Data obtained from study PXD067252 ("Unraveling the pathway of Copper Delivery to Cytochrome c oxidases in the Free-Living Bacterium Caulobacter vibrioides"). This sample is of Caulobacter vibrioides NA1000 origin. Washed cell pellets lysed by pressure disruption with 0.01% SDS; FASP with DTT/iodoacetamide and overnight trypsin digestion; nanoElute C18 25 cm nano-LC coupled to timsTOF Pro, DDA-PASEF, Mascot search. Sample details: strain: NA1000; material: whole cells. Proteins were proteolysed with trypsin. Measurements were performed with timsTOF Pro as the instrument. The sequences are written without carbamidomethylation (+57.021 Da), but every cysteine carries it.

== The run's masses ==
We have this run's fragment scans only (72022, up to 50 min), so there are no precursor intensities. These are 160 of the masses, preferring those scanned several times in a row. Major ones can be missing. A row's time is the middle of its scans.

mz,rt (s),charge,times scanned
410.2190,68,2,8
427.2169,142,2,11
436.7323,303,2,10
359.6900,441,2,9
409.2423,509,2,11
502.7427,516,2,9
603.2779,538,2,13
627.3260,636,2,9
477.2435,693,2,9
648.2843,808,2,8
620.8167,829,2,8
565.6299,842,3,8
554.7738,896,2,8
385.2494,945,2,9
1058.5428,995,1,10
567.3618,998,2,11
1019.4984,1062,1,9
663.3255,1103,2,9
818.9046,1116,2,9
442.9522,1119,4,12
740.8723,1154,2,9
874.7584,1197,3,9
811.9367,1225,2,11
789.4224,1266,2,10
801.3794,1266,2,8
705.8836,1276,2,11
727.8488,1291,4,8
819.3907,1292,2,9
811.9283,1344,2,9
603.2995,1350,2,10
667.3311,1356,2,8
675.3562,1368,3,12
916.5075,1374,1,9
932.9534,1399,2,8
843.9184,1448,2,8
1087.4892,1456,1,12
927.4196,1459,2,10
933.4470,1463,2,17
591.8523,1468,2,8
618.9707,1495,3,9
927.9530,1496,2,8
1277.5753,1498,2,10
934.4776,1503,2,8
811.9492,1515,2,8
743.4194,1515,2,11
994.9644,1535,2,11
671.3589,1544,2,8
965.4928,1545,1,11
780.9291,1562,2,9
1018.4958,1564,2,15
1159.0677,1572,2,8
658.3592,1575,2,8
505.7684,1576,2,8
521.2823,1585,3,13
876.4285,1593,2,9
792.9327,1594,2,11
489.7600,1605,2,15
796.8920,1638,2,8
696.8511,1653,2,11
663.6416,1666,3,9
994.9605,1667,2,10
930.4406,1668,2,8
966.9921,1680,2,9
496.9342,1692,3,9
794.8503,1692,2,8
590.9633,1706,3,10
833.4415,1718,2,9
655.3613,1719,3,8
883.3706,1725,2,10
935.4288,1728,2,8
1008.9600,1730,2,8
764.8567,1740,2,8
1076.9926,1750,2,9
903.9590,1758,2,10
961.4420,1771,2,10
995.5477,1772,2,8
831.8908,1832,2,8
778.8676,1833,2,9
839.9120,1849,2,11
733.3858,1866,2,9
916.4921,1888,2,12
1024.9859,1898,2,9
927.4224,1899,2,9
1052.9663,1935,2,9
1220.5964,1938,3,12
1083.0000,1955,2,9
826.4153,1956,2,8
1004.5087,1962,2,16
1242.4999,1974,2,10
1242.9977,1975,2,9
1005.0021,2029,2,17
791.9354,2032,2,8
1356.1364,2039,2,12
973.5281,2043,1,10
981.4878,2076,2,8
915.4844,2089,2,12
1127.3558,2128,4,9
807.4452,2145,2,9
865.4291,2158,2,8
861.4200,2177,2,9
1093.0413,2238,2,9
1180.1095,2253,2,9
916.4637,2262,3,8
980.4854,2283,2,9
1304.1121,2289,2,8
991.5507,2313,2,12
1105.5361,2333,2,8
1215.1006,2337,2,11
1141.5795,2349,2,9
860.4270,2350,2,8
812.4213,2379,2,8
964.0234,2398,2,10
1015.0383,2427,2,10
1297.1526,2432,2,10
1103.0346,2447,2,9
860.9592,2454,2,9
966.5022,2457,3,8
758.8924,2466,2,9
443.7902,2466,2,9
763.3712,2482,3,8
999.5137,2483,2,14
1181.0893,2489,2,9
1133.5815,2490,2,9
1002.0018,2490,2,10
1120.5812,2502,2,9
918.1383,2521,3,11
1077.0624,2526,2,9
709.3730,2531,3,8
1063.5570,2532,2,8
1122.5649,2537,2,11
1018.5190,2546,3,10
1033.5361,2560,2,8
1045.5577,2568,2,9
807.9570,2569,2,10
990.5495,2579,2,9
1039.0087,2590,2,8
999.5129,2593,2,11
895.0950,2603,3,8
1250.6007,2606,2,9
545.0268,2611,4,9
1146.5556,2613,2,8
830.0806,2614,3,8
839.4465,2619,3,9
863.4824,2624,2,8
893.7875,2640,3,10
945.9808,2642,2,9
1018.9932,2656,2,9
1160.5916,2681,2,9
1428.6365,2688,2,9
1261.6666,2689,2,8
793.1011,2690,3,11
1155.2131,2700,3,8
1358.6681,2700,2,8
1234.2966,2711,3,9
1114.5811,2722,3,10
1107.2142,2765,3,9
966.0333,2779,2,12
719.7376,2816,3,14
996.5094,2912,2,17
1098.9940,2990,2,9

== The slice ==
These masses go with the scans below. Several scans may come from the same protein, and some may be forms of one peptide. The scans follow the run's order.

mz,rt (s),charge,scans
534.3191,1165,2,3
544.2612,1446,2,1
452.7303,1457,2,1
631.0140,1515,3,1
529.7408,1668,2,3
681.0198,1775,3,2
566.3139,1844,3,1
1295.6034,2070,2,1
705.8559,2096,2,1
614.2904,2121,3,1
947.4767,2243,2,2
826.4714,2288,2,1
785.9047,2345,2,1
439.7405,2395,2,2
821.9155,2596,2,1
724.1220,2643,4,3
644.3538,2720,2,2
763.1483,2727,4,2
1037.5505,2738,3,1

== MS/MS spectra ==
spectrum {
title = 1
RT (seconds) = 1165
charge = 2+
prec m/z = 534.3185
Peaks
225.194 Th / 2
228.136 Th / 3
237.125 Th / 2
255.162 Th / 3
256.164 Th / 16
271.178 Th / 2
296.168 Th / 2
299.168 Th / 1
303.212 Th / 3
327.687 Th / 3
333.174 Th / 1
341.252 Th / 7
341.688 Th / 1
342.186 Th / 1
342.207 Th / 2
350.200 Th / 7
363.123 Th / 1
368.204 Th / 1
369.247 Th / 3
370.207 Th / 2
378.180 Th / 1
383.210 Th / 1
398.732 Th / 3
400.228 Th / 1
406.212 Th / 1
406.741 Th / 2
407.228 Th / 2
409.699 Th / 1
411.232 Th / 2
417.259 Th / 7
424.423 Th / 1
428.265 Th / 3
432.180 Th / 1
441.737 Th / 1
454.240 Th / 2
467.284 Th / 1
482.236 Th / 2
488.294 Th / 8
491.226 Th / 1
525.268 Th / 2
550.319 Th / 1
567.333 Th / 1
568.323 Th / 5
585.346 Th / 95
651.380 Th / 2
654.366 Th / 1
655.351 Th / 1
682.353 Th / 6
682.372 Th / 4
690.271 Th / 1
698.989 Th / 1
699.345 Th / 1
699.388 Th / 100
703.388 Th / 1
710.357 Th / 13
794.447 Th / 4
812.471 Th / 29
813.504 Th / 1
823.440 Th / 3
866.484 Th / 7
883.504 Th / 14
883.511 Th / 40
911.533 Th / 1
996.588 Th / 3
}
Peak identities: y2 (303.212), y3 (417.259), y4 (488.294), y5 (585.346), y6 (699.388), y6++ (350.200), y7 (812.471), y7++ (406.741), y8 (883.511), y9 (996.588), b3 (256.164), b4 (369.247), b7 (651.380), y3-NH3 (400.228), y5-NH3 (568.323), y6-NH3 (682.372), y6-NH3++ (341.688), y8-NH3 (866.484), a4 (341.252), IN internal (228.136), AIN internal (299.168), PANK internal (411.232)
Possible peptides:
1. ALAINPANKR - secure
Source protein: GntR-family transcriptional regulator (CCNA_03244, A0A0H3CBW0)

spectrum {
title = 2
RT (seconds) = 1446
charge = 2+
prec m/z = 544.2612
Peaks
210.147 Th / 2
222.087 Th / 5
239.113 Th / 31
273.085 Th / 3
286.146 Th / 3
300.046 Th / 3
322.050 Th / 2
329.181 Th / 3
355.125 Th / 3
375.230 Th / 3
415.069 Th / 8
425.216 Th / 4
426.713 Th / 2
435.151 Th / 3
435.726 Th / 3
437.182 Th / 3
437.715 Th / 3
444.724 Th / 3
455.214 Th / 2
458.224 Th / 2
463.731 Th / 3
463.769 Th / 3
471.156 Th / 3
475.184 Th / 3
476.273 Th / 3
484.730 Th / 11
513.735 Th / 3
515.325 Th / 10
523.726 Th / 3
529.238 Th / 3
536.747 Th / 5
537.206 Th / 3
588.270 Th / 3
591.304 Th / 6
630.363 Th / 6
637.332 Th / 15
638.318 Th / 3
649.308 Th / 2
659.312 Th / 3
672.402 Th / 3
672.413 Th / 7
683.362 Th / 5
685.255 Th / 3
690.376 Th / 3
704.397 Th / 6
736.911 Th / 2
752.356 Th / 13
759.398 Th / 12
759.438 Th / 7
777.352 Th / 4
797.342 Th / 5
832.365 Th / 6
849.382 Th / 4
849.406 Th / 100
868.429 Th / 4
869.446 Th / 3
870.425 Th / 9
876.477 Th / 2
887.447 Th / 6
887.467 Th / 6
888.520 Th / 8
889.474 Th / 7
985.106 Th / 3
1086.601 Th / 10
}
Peak identities: y3 (375.230), y5 (637.332), y6 (752.356), y7 (849.406), y7++ (425.216), b2 (239.113), y8-H2O++ (484.730), PDFD internal (475.184)
Possible peptides:
1. THPDFDLSR - probable
Source protein: Uncharacterized protein (CCNA_00906, A0A0H3C6S5)
Likely also present: TVQEDGGLIR (2+, m/z 544.29): b3 (329.181), b4 (458.224), y5 (515.325), y7 (759.398)

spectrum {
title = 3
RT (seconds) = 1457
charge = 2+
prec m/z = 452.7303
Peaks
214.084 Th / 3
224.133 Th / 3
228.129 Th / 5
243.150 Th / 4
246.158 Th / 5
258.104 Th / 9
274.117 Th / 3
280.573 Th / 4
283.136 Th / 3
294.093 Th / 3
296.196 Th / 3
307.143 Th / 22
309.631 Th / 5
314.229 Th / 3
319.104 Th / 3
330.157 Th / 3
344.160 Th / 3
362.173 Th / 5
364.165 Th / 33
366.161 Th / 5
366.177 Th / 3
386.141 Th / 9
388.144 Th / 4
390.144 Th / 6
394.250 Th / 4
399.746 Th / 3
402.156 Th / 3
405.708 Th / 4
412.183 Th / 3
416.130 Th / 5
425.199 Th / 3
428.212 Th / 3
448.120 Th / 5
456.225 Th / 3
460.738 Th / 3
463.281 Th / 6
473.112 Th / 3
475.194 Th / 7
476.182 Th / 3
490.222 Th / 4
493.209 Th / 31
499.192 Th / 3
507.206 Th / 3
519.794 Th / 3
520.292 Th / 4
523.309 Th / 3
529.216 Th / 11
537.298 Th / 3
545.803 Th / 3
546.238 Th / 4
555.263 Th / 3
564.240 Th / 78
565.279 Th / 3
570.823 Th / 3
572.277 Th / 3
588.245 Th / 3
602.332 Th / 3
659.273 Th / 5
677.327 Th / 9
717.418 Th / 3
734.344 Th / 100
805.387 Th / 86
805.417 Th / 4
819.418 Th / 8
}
Peak identities: y2 (307.143), y3 (364.165), y4 (493.209), y5 (564.240), y6 (677.327), y7 (734.344), y8 (805.387), y4-H2O (475.194), y4-NH3 (476.182), y5-H2O (546.238), y5-NH3++ (274.117), y6-H2O++ (330.157), b5-H2O (394.250)
Possible peptides:
1. VAGIAEGCK - secure
Source protein: Phosphoribosylformylglycinamidine cyclo-ligase (purM, A0A0H3C924)

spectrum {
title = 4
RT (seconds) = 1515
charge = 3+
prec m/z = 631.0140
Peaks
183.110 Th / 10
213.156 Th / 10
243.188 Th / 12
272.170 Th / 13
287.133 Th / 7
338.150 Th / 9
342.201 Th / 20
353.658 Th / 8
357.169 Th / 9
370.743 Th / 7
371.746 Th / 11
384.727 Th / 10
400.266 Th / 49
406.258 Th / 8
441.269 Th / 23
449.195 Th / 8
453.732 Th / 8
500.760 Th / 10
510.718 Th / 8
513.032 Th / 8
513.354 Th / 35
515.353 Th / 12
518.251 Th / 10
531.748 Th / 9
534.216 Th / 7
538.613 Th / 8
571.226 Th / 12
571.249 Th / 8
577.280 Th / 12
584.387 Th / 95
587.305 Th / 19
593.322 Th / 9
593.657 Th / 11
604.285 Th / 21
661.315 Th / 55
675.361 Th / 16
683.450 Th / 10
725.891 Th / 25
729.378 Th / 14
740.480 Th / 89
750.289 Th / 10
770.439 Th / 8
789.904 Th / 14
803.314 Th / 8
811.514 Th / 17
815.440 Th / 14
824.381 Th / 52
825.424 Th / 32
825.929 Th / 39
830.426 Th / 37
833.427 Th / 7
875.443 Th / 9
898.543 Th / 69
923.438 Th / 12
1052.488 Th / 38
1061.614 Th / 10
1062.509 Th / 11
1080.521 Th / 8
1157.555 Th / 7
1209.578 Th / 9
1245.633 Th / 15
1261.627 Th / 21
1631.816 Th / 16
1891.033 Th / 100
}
Peak identities: y2 (272.170), y3 (400.266), y4 (513.354), y5 (584.387), y6 (683.450), y7 (740.480), y7++ (370.743), y8 (811.514), y8++ (406.258), y9 (898.543), y10 (1061.614), y15++ (789.904), y16++ (825.424), y17+++ (593.322), b7 (729.378), b8 (830.426), b10 (1080.521), y9-NH3++ (441.269), y16-H2O (1631.816), b10-H2O (1062.509), p (1891.033), y17+++ iso1 (593.657), y16++ iso1 (825.929)
Possible peptides:
1. LKAETADTYSAGVAIKPR - secure
Source protein: TonB-dependent outer membrane receptor (CCNA_01695, A0A0H3C771)

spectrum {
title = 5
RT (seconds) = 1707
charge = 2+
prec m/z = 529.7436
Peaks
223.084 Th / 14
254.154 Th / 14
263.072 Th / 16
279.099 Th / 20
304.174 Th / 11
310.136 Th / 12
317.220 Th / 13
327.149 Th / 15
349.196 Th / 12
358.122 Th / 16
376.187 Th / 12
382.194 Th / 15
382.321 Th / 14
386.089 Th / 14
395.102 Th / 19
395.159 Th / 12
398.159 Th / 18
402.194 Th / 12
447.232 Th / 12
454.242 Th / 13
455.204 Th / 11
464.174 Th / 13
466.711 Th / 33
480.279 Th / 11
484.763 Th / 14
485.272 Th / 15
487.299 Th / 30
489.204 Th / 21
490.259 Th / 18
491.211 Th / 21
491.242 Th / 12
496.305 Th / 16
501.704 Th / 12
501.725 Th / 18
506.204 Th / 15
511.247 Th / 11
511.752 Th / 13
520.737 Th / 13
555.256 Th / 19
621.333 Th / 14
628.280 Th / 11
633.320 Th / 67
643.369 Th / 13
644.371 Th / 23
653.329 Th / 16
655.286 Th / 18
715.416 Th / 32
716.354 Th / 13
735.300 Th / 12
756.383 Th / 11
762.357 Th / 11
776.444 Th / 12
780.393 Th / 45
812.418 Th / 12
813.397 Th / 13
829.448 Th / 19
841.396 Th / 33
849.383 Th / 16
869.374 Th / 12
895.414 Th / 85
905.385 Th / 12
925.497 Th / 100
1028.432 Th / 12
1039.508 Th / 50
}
Peak identities: y3 (317.220), y6 (633.320), y7 (780.393), y8 (895.414), b2 (279.099), p-H2O++ (520.737)
Possible peptides:
1. YDFSNDLGK - secure
Source protein: TonB-dependent outer membrane receptor (CCNA_01695, A0A0H3C771)

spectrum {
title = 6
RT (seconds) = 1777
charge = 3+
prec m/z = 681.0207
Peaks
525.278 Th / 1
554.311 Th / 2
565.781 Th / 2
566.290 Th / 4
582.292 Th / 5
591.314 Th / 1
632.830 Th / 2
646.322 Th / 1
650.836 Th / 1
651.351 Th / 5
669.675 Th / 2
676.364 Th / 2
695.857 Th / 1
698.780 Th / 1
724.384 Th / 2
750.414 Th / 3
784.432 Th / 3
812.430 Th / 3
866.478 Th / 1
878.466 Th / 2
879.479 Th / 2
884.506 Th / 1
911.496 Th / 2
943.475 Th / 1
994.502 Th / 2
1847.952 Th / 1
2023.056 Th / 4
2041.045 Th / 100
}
Peak identities: y5 (651.351), y6 (750.414), y7 (878.466), y9++ (565.781), y11++ (650.836), b8 (812.430), b9 (911.496), b11++ (582.292), b12++ (646.322), b13++ (695.857), a8 (784.432), p (2041.045)
Possible peptides:
1. RPLADSTAVHDQVYEAIR - probable
Source protein: GntR-family transcriptional regulator (CCNA_03244, A0A0H3CBW0)

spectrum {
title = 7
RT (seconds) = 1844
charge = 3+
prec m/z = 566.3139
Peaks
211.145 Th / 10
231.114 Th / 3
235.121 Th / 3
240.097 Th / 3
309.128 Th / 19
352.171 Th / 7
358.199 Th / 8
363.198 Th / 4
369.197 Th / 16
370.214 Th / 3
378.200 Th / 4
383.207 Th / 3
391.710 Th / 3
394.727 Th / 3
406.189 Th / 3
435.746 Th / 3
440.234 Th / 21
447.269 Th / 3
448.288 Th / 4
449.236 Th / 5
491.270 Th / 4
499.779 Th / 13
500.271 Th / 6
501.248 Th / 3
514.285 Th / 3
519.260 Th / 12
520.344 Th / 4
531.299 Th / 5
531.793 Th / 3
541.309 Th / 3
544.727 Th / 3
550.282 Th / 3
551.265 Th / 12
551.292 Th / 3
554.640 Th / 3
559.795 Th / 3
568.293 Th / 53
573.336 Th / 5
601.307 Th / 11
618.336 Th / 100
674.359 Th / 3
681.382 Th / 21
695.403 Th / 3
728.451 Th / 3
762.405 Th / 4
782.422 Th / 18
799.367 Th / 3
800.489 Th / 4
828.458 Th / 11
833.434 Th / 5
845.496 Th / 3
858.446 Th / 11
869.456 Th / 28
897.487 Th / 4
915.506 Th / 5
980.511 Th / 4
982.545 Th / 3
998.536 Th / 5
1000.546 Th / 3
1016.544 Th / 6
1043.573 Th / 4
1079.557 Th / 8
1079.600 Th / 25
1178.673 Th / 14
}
Peak identities: y3 (369.197), y4 (440.234), y5 (568.293), y6 (681.382), y7 (782.422), y7++ (391.710), y8 (869.456), y9 (982.545), y10 (1079.600), y11 (1178.673), b3 (309.128), b4 (406.189), b5 (519.260), b6 (618.336), b7++ (358.199), b8 (828.458), b9 (915.506), b10 (1016.544), y3-NH3 (352.171), y5-NH3 (551.265), y7-NH3++ (383.207), y10-H2O++ (531.299), y10-NH3++ (531.793), b5-H2O (501.248), b6-NH3 (601.307), b9-H2O (897.487), b10-H2O (998.536), b10-H2O++ (499.779), b10-NH3++ (500.271), a5 (491.270), PL internal (211.145), HPLV internal (447.269), PLVPL internal (520.344)
Possible peptides:
1. NGHPLVPLSTLQAGHR - secure
Source protein: Uncharacterized protein (CCNA_00906, A0A0H3C6S5)

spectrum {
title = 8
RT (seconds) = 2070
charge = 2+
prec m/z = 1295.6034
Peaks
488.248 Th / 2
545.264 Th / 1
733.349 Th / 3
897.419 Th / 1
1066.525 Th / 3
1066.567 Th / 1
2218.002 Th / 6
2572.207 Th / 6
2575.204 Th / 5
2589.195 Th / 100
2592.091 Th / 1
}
Peak identities: y4 (488.248), y5 (545.264), y7 (733.349), y10 (1066.525), y20 (2218.002)
Possible peptides:
1. TASLPADYYNTQAQGIYSTGPSER - uncertain
Source protein: TonB-dependent outer membrane receptor (CCNA_01695, A0A0H3C771), if the peptide is right

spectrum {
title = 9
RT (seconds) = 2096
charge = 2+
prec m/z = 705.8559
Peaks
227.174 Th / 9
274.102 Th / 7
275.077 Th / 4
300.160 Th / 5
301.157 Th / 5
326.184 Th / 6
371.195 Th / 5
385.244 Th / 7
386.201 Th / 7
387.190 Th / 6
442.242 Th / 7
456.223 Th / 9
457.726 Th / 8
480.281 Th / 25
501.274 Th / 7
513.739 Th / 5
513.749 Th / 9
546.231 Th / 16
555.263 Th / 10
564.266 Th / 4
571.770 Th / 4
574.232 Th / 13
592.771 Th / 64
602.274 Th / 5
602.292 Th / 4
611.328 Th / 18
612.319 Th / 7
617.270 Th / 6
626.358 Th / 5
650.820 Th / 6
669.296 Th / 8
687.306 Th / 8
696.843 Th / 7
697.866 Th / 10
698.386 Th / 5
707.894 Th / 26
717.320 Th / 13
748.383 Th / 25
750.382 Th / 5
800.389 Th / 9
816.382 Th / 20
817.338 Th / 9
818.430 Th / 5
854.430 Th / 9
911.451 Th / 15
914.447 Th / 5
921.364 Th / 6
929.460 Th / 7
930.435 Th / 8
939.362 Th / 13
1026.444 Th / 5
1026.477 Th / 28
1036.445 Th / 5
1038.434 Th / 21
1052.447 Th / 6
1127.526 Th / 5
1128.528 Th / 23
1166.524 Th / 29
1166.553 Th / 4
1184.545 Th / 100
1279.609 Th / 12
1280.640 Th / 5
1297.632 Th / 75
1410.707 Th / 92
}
Peak identities: y4 (480.281), y5 (611.328), y6 (748.383), y7 (911.451), y7++ (456.223), y8 (1026.477), y8++ (513.739), y9 (1127.526), y9++ (564.266), y10 (1184.545), y10++ (592.771), y11 (1297.632), b2 (227.174), b4 (385.244), b7 (800.389), y9-H2O++ (555.263), y10-H2O (1166.524), y11-H2O (1279.609), p-H2O++ (696.843), p (1410.707), GTD internal (274.102), LGTD internal (387.190)
Possible peptides:
1. ILGTDYHMSFVK - secure
Source protein: Uncharacterized protein (CCNA_00906, A0A0H3C6S5)

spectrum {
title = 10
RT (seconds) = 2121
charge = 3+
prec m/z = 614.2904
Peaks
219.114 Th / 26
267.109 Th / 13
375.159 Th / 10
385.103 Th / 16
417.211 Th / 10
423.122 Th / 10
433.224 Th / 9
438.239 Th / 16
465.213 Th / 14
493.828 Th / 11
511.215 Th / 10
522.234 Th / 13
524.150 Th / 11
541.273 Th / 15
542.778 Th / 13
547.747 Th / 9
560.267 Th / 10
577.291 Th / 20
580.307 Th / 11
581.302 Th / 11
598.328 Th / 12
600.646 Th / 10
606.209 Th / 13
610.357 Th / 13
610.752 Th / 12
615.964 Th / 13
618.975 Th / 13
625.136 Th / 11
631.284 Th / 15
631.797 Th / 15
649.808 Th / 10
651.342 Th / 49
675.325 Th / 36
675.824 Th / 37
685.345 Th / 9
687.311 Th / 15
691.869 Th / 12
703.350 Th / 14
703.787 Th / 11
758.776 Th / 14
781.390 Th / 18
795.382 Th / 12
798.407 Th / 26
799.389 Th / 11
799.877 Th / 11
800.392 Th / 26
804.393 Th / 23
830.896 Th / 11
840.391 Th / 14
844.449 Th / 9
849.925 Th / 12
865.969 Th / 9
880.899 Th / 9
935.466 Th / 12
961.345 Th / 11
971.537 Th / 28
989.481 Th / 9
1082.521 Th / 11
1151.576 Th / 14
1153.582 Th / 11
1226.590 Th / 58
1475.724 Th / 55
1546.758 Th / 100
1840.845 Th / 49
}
Peak identities: y4 (580.307), y5 (651.342), y6 (798.407), y7 (935.466), y8 (1082.521), y9 (1153.582), y9++ (577.291), y12 (1475.724), y13 (1546.758), b9++ (522.234), b11++ (631.284), y6-NH3 (781.390), y14-NH3++ (830.896), p (1840.845)
Possible peptides:
1. YMAANHAFHFALYER - secure
Source protein: GntR-family transcriptional regulator (CCNA_03244, A0A0H3CBW0)

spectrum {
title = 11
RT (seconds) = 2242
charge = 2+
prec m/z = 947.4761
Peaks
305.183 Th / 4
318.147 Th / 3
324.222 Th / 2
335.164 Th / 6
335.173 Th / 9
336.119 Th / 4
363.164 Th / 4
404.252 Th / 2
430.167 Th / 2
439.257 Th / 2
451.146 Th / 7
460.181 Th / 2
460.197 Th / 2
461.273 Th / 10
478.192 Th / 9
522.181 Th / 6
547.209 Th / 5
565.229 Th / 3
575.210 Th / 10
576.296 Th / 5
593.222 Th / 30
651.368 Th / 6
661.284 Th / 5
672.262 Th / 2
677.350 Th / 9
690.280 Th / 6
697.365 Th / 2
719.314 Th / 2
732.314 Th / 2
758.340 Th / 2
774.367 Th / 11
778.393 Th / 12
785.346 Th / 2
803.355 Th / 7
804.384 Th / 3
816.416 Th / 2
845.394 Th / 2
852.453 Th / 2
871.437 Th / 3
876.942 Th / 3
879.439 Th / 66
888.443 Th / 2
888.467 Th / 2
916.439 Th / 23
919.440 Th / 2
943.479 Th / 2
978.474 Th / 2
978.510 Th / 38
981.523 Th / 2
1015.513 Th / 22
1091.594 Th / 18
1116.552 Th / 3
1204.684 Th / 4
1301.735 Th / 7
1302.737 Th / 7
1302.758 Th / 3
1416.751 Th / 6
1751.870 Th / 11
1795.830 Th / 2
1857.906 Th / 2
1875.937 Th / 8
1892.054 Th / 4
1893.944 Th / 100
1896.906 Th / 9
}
Peak identities: y3 (305.183), y4 (404.252), y5 (461.273), y6 (576.296), y7 (677.350), y8 (778.393), y9 (879.439), y10 (978.510), y11 (1091.594), y12 (1204.684), y13 (1301.735), y13++ (651.368), y14 (1416.751), y17 (1751.870), b4 (363.164), b5 (478.192), b6 (593.222), b7 (690.280), b8 (803.355), b9 (916.439), b10 (1015.513), b11 (1116.552), b5-H2O (460.181), b6-H2O (575.210), b7-H2O (672.262), b8-H2O (785.346), a4 (335.173), a6 (565.229), a9 (888.443), p (1893.944), GYD internal (336.119), DPLL internal (439.257), GYDD internal (451.146), y13 iso1 (1302.737)
Possible peptides:
1. AAGYDDPLLVTTTDGVGTK - secure
Source protein: Phosphoribosylformylglycinamidine cyclo-ligase (purM, A0A0H3C924)

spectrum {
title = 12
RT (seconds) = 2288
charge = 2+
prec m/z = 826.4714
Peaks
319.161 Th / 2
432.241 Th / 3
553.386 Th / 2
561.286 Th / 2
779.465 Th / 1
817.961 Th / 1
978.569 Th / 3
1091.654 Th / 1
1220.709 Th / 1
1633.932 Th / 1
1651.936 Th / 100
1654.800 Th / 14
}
Peak identities: y3 (319.161), y4 (432.241), y5 (561.286), b5 (553.386), b7 (779.465), b10 (978.569), b11 (1091.654), b12 (1220.709), p-NH3++ (817.961), p (1651.936)
Possible peptides:
1. LGLLRPEAGAIELDGK - probable
Source protein: Organic solvent resistance transport system ATP-binding protein (CCNA_03810, A0A0H3CG33)

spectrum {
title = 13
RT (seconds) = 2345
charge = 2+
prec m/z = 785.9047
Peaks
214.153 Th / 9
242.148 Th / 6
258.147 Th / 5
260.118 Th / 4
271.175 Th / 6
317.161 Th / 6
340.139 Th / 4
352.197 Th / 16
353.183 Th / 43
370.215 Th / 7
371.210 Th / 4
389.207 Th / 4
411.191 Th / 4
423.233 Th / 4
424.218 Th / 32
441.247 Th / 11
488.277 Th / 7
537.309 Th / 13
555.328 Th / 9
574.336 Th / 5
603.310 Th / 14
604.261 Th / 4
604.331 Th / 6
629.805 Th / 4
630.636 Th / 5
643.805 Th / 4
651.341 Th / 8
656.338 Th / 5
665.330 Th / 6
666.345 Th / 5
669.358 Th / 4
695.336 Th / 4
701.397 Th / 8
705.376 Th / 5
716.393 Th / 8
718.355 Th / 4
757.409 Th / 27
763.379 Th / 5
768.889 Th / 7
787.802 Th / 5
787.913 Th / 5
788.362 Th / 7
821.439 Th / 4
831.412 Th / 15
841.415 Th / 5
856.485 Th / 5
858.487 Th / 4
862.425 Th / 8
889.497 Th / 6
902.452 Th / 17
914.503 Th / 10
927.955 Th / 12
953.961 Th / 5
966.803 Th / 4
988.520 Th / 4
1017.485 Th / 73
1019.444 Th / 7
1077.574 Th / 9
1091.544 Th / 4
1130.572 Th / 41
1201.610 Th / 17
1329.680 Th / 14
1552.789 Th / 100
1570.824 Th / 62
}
Peak identities: y4 (488.277), y5 (603.310), y6 (716.393), y7 (831.412), y8 (902.452), y9 (1017.485), y10 (1130.572), y11 (1201.610), y12 (1329.680), y12++ (665.330), b2 (242.148), b3 (370.215), b4 (441.247), b6 (669.358), y2-NH3 (271.175), y12-H2O++ (656.338), b3-H2O (352.197), b3-NH3 (353.183), b4-H2O (423.233), b4-NH3 (424.218), b5-NH3 (537.309), b6-H2O (651.341), a2 (214.153)
Possible peptides:
1. QLQAIDADLDEALR - secure
Source protein: GntR-family transcriptional regulator (CCNA_03244, A0A0H3CBW0)

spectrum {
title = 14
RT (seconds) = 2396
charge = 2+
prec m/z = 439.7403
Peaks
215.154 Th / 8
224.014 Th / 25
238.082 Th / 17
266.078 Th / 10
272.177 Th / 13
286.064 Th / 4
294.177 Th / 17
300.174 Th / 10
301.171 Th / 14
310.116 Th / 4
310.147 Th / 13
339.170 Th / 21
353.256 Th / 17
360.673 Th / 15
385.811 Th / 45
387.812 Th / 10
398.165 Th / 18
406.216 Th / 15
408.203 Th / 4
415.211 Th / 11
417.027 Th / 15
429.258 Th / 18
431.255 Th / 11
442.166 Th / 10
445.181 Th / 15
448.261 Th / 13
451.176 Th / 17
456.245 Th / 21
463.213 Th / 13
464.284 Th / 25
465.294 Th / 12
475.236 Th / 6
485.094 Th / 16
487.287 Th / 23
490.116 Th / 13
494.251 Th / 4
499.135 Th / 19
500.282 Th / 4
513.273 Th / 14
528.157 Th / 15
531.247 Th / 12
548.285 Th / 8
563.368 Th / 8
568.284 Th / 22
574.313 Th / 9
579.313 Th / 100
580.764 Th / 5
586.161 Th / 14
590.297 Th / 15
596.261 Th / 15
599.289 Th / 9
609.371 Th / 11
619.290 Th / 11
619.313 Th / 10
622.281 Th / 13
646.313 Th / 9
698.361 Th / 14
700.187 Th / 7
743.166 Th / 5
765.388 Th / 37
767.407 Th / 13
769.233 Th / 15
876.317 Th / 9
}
Peak identities: -
Possible peptides: no reliable match

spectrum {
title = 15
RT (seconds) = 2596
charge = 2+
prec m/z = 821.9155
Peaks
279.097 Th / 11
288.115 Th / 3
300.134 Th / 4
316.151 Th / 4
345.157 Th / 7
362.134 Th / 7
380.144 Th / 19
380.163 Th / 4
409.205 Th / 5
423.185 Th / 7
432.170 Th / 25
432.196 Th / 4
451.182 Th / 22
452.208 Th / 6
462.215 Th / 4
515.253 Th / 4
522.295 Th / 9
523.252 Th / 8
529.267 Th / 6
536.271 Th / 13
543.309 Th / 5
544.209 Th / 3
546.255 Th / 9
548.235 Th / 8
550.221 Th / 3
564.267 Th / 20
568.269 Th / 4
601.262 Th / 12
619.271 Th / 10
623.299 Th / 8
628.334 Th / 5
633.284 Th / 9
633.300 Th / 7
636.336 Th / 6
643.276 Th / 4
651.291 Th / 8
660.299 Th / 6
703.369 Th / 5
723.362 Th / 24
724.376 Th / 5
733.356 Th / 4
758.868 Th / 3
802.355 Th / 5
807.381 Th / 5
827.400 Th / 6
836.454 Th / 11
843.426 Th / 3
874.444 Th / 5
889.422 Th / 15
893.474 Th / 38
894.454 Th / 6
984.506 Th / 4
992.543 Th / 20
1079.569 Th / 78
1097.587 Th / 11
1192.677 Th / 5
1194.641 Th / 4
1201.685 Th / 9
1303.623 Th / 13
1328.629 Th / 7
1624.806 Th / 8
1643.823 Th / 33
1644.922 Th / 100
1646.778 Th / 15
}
Peak identities: y3 (409.205), y4 (522.295), y5 (636.336), y6 (723.362), y7 (836.454), y8 (893.474), y9 (992.543), y10 (1079.569), y11 (1192.677), b2 (279.097), b3 (380.144), b4 (451.182), b5 (564.267), b6 (651.291), b8 (807.381), b3-H2O (362.134), b5-H2O (546.255), b6-H2O (633.284), a4 (423.185), a5 (536.271), a6 (623.299)
Possible peptides:
1. YDTAISVGISNIFDK - secure
Source protein: TonB-dependent outer membrane receptor (CCNA_01695, A0A0H3C771)

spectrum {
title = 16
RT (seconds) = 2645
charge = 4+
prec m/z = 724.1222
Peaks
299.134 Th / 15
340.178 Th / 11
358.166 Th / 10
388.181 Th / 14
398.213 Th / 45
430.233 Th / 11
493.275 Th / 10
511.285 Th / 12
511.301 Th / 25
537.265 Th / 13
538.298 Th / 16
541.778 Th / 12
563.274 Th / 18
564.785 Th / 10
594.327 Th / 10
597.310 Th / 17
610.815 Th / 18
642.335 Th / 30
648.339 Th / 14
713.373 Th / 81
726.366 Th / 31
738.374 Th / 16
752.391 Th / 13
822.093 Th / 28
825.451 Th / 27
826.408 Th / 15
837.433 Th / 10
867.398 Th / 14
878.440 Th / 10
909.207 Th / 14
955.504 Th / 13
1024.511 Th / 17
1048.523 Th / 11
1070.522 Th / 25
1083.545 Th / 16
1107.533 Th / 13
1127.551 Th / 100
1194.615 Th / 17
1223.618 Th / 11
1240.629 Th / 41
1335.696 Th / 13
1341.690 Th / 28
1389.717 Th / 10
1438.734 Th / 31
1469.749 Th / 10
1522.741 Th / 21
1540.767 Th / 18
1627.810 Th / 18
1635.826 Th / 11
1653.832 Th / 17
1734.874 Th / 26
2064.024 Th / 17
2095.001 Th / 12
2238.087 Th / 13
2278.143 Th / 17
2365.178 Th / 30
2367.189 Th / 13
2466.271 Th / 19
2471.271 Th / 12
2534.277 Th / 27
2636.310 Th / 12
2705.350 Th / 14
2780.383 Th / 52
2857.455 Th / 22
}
Peak identities: y4 (398.213), y5 (511.301), y6 (642.335), y7 (713.373), y9 (955.504), y10 (1070.522), y11 (1127.551), y12 (1240.629), y13 (1341.690), y14 (1469.749), y15 (1540.767), y16 (1627.810), y20 (2064.024), y22 (2278.143), y23 (2365.178), y24+++ (822.093), y26 (2636.310), y28 (2780.383), b5 (430.233), b11++ (541.778), b17 (1653.832), b26+++ (878.440), y12-NH3 (1223.618), y14-H2O++ (726.366), y15-H2O (1522.741), y27-H2O (2705.350), b6-H2O (511.285), b14-H2O (1335.696), b17-H2O (1635.826), SAQT internal (388.181)
Possible peptides:
1. LGSTAVSITHDLASAQTIGDEIAMLHGGK - secure
Source protein: Organic solvent resistance transport system ATP-binding protein (CCNA_03810, A0A0H3CG33)

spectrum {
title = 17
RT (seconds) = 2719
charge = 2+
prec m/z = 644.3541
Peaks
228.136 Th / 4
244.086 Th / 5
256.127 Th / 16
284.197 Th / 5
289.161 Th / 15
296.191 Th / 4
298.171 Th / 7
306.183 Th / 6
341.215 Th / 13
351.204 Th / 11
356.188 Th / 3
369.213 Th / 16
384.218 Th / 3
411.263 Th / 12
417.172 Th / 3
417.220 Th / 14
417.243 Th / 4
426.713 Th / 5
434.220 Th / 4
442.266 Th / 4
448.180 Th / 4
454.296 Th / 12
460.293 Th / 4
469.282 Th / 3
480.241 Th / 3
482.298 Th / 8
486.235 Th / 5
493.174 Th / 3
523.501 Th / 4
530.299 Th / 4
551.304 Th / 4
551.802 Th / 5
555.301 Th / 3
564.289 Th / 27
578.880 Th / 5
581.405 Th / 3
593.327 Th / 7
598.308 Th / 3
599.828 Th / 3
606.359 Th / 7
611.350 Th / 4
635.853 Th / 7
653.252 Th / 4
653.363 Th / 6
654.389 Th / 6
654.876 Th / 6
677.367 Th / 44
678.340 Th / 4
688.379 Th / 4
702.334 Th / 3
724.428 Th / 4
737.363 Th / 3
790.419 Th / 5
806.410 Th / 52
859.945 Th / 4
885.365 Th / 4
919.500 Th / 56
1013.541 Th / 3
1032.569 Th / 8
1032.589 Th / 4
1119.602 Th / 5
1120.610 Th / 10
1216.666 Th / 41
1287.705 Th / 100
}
Peak identities: y3 (289.161), y4 (417.220), y5 (564.289), y6 (677.367), y7 (806.410), y8 (919.500), y9 (1032.589), y10 (1119.602), y11 (1216.666), b3 (256.127), b4 (369.213), b5 (482.298), b6 (611.350), b7 (724.428), y10-H2O++ (551.304), y10-NH3++ (551.802), y11-H2O++ (599.828), b4-H2O (351.204), b6-H2O (593.327), a3 (228.136), p-NH3++ (635.853), p (1287.705)
Possible peptides:
1. APSILELFQGGR - secure
Source protein: TonB-dependent outer membrane receptor (CCNA_01695, A0A0H3C771)

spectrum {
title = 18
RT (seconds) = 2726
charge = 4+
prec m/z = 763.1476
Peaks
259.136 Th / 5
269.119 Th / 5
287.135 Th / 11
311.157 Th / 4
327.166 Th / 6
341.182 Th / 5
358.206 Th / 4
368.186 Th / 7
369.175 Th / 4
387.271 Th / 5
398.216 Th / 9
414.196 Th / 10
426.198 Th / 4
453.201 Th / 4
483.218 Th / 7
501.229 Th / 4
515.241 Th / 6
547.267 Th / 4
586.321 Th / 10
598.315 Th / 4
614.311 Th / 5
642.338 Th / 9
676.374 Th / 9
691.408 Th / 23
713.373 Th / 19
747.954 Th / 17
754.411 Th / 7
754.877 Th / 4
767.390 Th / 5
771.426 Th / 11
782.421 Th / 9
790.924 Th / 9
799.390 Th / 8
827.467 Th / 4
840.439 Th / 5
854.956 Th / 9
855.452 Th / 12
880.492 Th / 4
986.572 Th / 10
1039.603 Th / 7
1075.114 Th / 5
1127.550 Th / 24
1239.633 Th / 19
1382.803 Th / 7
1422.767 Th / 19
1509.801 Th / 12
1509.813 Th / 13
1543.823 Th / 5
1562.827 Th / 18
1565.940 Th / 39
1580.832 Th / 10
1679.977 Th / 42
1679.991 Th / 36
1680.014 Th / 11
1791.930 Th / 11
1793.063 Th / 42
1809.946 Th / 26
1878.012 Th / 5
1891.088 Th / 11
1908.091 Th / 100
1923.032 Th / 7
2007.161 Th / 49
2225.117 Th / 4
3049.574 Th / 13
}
Compared with scan 16, this peptide measures about 156.10 Da heavier. Shared peaks include that scan's y4, y6, y7 and y11. Shifted by that mass: that scan's b17 to 1809.946 (b18 here).
Peak identities: y4 (398.216), y6 (642.338), y7 (713.373), y11 (1127.550), b10 (986.572), b13++ (676.374), b14 (1422.767), b15 (1509.801), b16 (1580.832), b16++ (790.924), b17++ (854.956), b18 (1809.946), b19 (1923.032), b8-H2O (754.411), b16-H2O (1562.827), b16-NH3++ (782.421), b18-H2O (1791.930), p (3049.574), SAQ internal (287.135), b17++ iso1 (855.452)
Possible peptides:
1. RLGSTAVSITHDLASAQTIGDEIAMLHGGK - probable
Source protein: Organic solvent resistance transport system ATP-binding protein (CCNA_03810, A0A0H3CG33)

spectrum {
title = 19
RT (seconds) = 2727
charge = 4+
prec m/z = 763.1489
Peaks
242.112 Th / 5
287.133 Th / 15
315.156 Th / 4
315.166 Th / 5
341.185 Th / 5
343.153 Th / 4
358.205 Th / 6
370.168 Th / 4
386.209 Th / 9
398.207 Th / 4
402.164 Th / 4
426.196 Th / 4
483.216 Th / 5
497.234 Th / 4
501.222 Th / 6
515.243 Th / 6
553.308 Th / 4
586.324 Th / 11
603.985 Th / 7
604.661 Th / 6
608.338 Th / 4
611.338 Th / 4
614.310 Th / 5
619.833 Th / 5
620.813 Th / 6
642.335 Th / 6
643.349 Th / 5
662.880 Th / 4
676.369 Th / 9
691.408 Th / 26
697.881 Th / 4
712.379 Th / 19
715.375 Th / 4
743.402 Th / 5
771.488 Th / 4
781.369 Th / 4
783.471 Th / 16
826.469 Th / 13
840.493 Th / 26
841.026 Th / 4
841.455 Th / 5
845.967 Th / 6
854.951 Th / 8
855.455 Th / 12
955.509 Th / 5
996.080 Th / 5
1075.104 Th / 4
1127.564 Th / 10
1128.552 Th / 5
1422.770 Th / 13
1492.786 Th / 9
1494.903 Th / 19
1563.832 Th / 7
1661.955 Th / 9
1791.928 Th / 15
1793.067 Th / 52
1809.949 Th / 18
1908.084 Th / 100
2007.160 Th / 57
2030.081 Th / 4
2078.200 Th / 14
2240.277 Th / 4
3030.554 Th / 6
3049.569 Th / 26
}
The same precursor as scan 18 and at about the same time. Recurring here: that scan's b13++, b14, b17++, b18, y4, y6 and y11.
Peak identities: y4 (398.207), y6 (642.335), y8 (826.469), y9 (955.509), y11 (1127.564), y12++ (620.813), y18+++ (604.661), b6 (586.324), b12++ (619.833), b13++ (676.369), b14 (1422.770), b17++ (854.951), b18 (1809.949), b18+++ (603.985), b11-H2O++ (553.308), b15-NH3 (1492.786), b16-NH3 (1563.832), b18-H2O (1791.928), p (3049.569), SAQ internal (287.133), b17++ iso1 (855.455)
Possible peptides:
1. RLGSTAVSITHDLASAQTIGDEIAMLHGGK - probable
Source protein: Organic solvent resistance transport system ATP-binding protein (CCNA_03810, A0A0H3CG33)

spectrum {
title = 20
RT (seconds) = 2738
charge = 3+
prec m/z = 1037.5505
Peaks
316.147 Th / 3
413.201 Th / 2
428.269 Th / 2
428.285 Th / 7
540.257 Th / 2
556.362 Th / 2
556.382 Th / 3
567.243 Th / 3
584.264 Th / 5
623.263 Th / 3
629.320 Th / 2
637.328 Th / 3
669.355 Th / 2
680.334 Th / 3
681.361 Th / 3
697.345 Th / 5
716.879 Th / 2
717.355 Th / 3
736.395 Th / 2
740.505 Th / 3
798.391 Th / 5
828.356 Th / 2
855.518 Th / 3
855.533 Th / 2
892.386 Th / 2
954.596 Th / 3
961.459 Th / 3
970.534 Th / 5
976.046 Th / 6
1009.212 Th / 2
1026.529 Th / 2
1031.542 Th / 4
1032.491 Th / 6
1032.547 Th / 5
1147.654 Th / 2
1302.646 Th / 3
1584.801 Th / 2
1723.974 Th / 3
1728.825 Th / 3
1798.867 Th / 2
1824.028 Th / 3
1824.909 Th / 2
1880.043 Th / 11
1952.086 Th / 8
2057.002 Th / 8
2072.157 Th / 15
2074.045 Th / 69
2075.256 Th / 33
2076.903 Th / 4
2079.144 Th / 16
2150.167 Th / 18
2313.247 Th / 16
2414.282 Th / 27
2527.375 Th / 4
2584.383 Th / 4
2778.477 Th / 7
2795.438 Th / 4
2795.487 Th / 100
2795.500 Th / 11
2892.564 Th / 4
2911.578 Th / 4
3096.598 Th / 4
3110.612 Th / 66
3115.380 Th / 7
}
Peak identities: y4 (428.285), y5 (556.382), y7 (740.505), y8 (855.533), y8++ (428.269), y9 (954.596), y17 (1723.974), y19 (1880.043), y20++ (976.046), y21 (2079.144), y22 (2150.167), y23 (2313.247), y24 (2414.282), y25 (2527.375), y26 (2584.383), y28 (2795.500), b3 (316.147), b4 (413.201), b6 (584.264), b7 (697.345), b8 (798.391), b9 (961.459), b10 (1032.491), y28-NH3 (2778.477), b6-NH3 (567.243), b7-NH3 (680.334), a7 (669.355), p-H2O+++ (1031.542), p (3110.612)
Possible peptides:
1. SDLPNGLTYAQAGVDIDAGNALVDAIKPLAK - secure
Source protein: Phosphoribosylformylglycinamidine cyclo-ligase (purM, A0A0H3C924)

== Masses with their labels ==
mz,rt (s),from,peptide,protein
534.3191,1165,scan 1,ALAINPANKR,GntR-family transcriptional regulator (A0A0H3CBW0)
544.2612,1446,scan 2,THPDFDLSR,Uncharacterized protein (A0A0H3C6S5)
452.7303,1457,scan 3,VAGIAEGCK,purM
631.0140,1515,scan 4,LKAETADTYSAGVAIKPR,TonB-dependent outer membrane receptor (A0A0H3C771)
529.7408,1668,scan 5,YDFSNDLGK,TonB-dependent outer membrane receptor (A0A0H3C771)
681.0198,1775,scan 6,RPLADSTAVHDQVYEAIR,GntR-family transcriptional regulator (A0A0H3CBW0)
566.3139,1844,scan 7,NGHPLVPLSTLQAGHR,Uncharacterized protein (A0A0H3C6S5)
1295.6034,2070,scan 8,TASLPADYYNTQAQGIYSTGPSER (uncertain),"TonB-dependent outer membrane receptor (A0A0H3C771), if the peptide is right"
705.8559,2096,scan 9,ILGTDYHMSFVK,Uncharacterized protein (A0A0H3C6S5)
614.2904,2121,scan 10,YMAANHAFHFALYER,GntR-family transcriptional regulator (A0A0H3CBW0)
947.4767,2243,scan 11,AAGYDDPLLVTTTDGVGTK,purM
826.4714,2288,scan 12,LGLLRPEAGAIELDGK,Organic solvent resistance transport system ATP-binding protein (A0A0H3CG33)
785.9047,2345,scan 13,QLQAIDADLDEALR,GntR-family transcriptional regulator (A0A0H3CBW0)
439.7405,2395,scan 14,not assigned,-
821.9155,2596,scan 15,YDTAISVGISNIFDK,TonB-dependent outer membrane receptor (A0A0H3C771)
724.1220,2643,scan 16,LGSTAVSITHDLASAQTIGDEIAMLHGGK,Organic solvent resistance transport system ATP-binding protein (A0A0H3CG33)
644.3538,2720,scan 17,APSILELFQGGR,TonB-dependent outer membrane receptor (A0A0H3C771)
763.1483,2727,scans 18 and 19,RLGSTAVSITHDLASAQTIGDEIAMLHGGK,Organic solvent resistance transport system ATP-binding protein (A0A0H3CG33)
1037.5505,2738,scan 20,SDLPNGLTYAQAGVDIDAGNALVDAIKPLAK,purM

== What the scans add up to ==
- Scans 1, 6, 10 and 13: 4 peptides of GntR-family transcriptional regulator (CCNA_03244, A0A0H3CBW0). These scans cover residues 5-22, 64-73, 113-126 and 133-147 of its 223 residues.
- Scans 2, 7 and 9: 3 peptides of Uncharacterized protein (CCNA_00906, A0A0H3C6S5). These scans cover residues 2-10 and 239-266 of its 304 residues.
- Scans 3, 11 and 20: 3 peptides of Phosphoribosylformylglycinamidine cyclo-ligase (purM, A0A0H3C924). These scans cover residues 2-32, 54-72 and 125-133 of its 341 residues.
- Scans 4, 5, 15 and 17: 4 peptides of TonB-dependent outer membrane receptor (CCNA_01695, A0A0H3C771). These scans cover residues 662-673, 724-741, 817-825 and 923-937 of its 970 residues. Scan 8 may belong here too.
- Scans 12, 16, 18 and 19: 3 peptides of Organic solvent resistance transport system ATP-binding protein (CCNA_03810, A0A0H3CG33). These scans cover residues 54-69 and 193-222 of its 256 residues.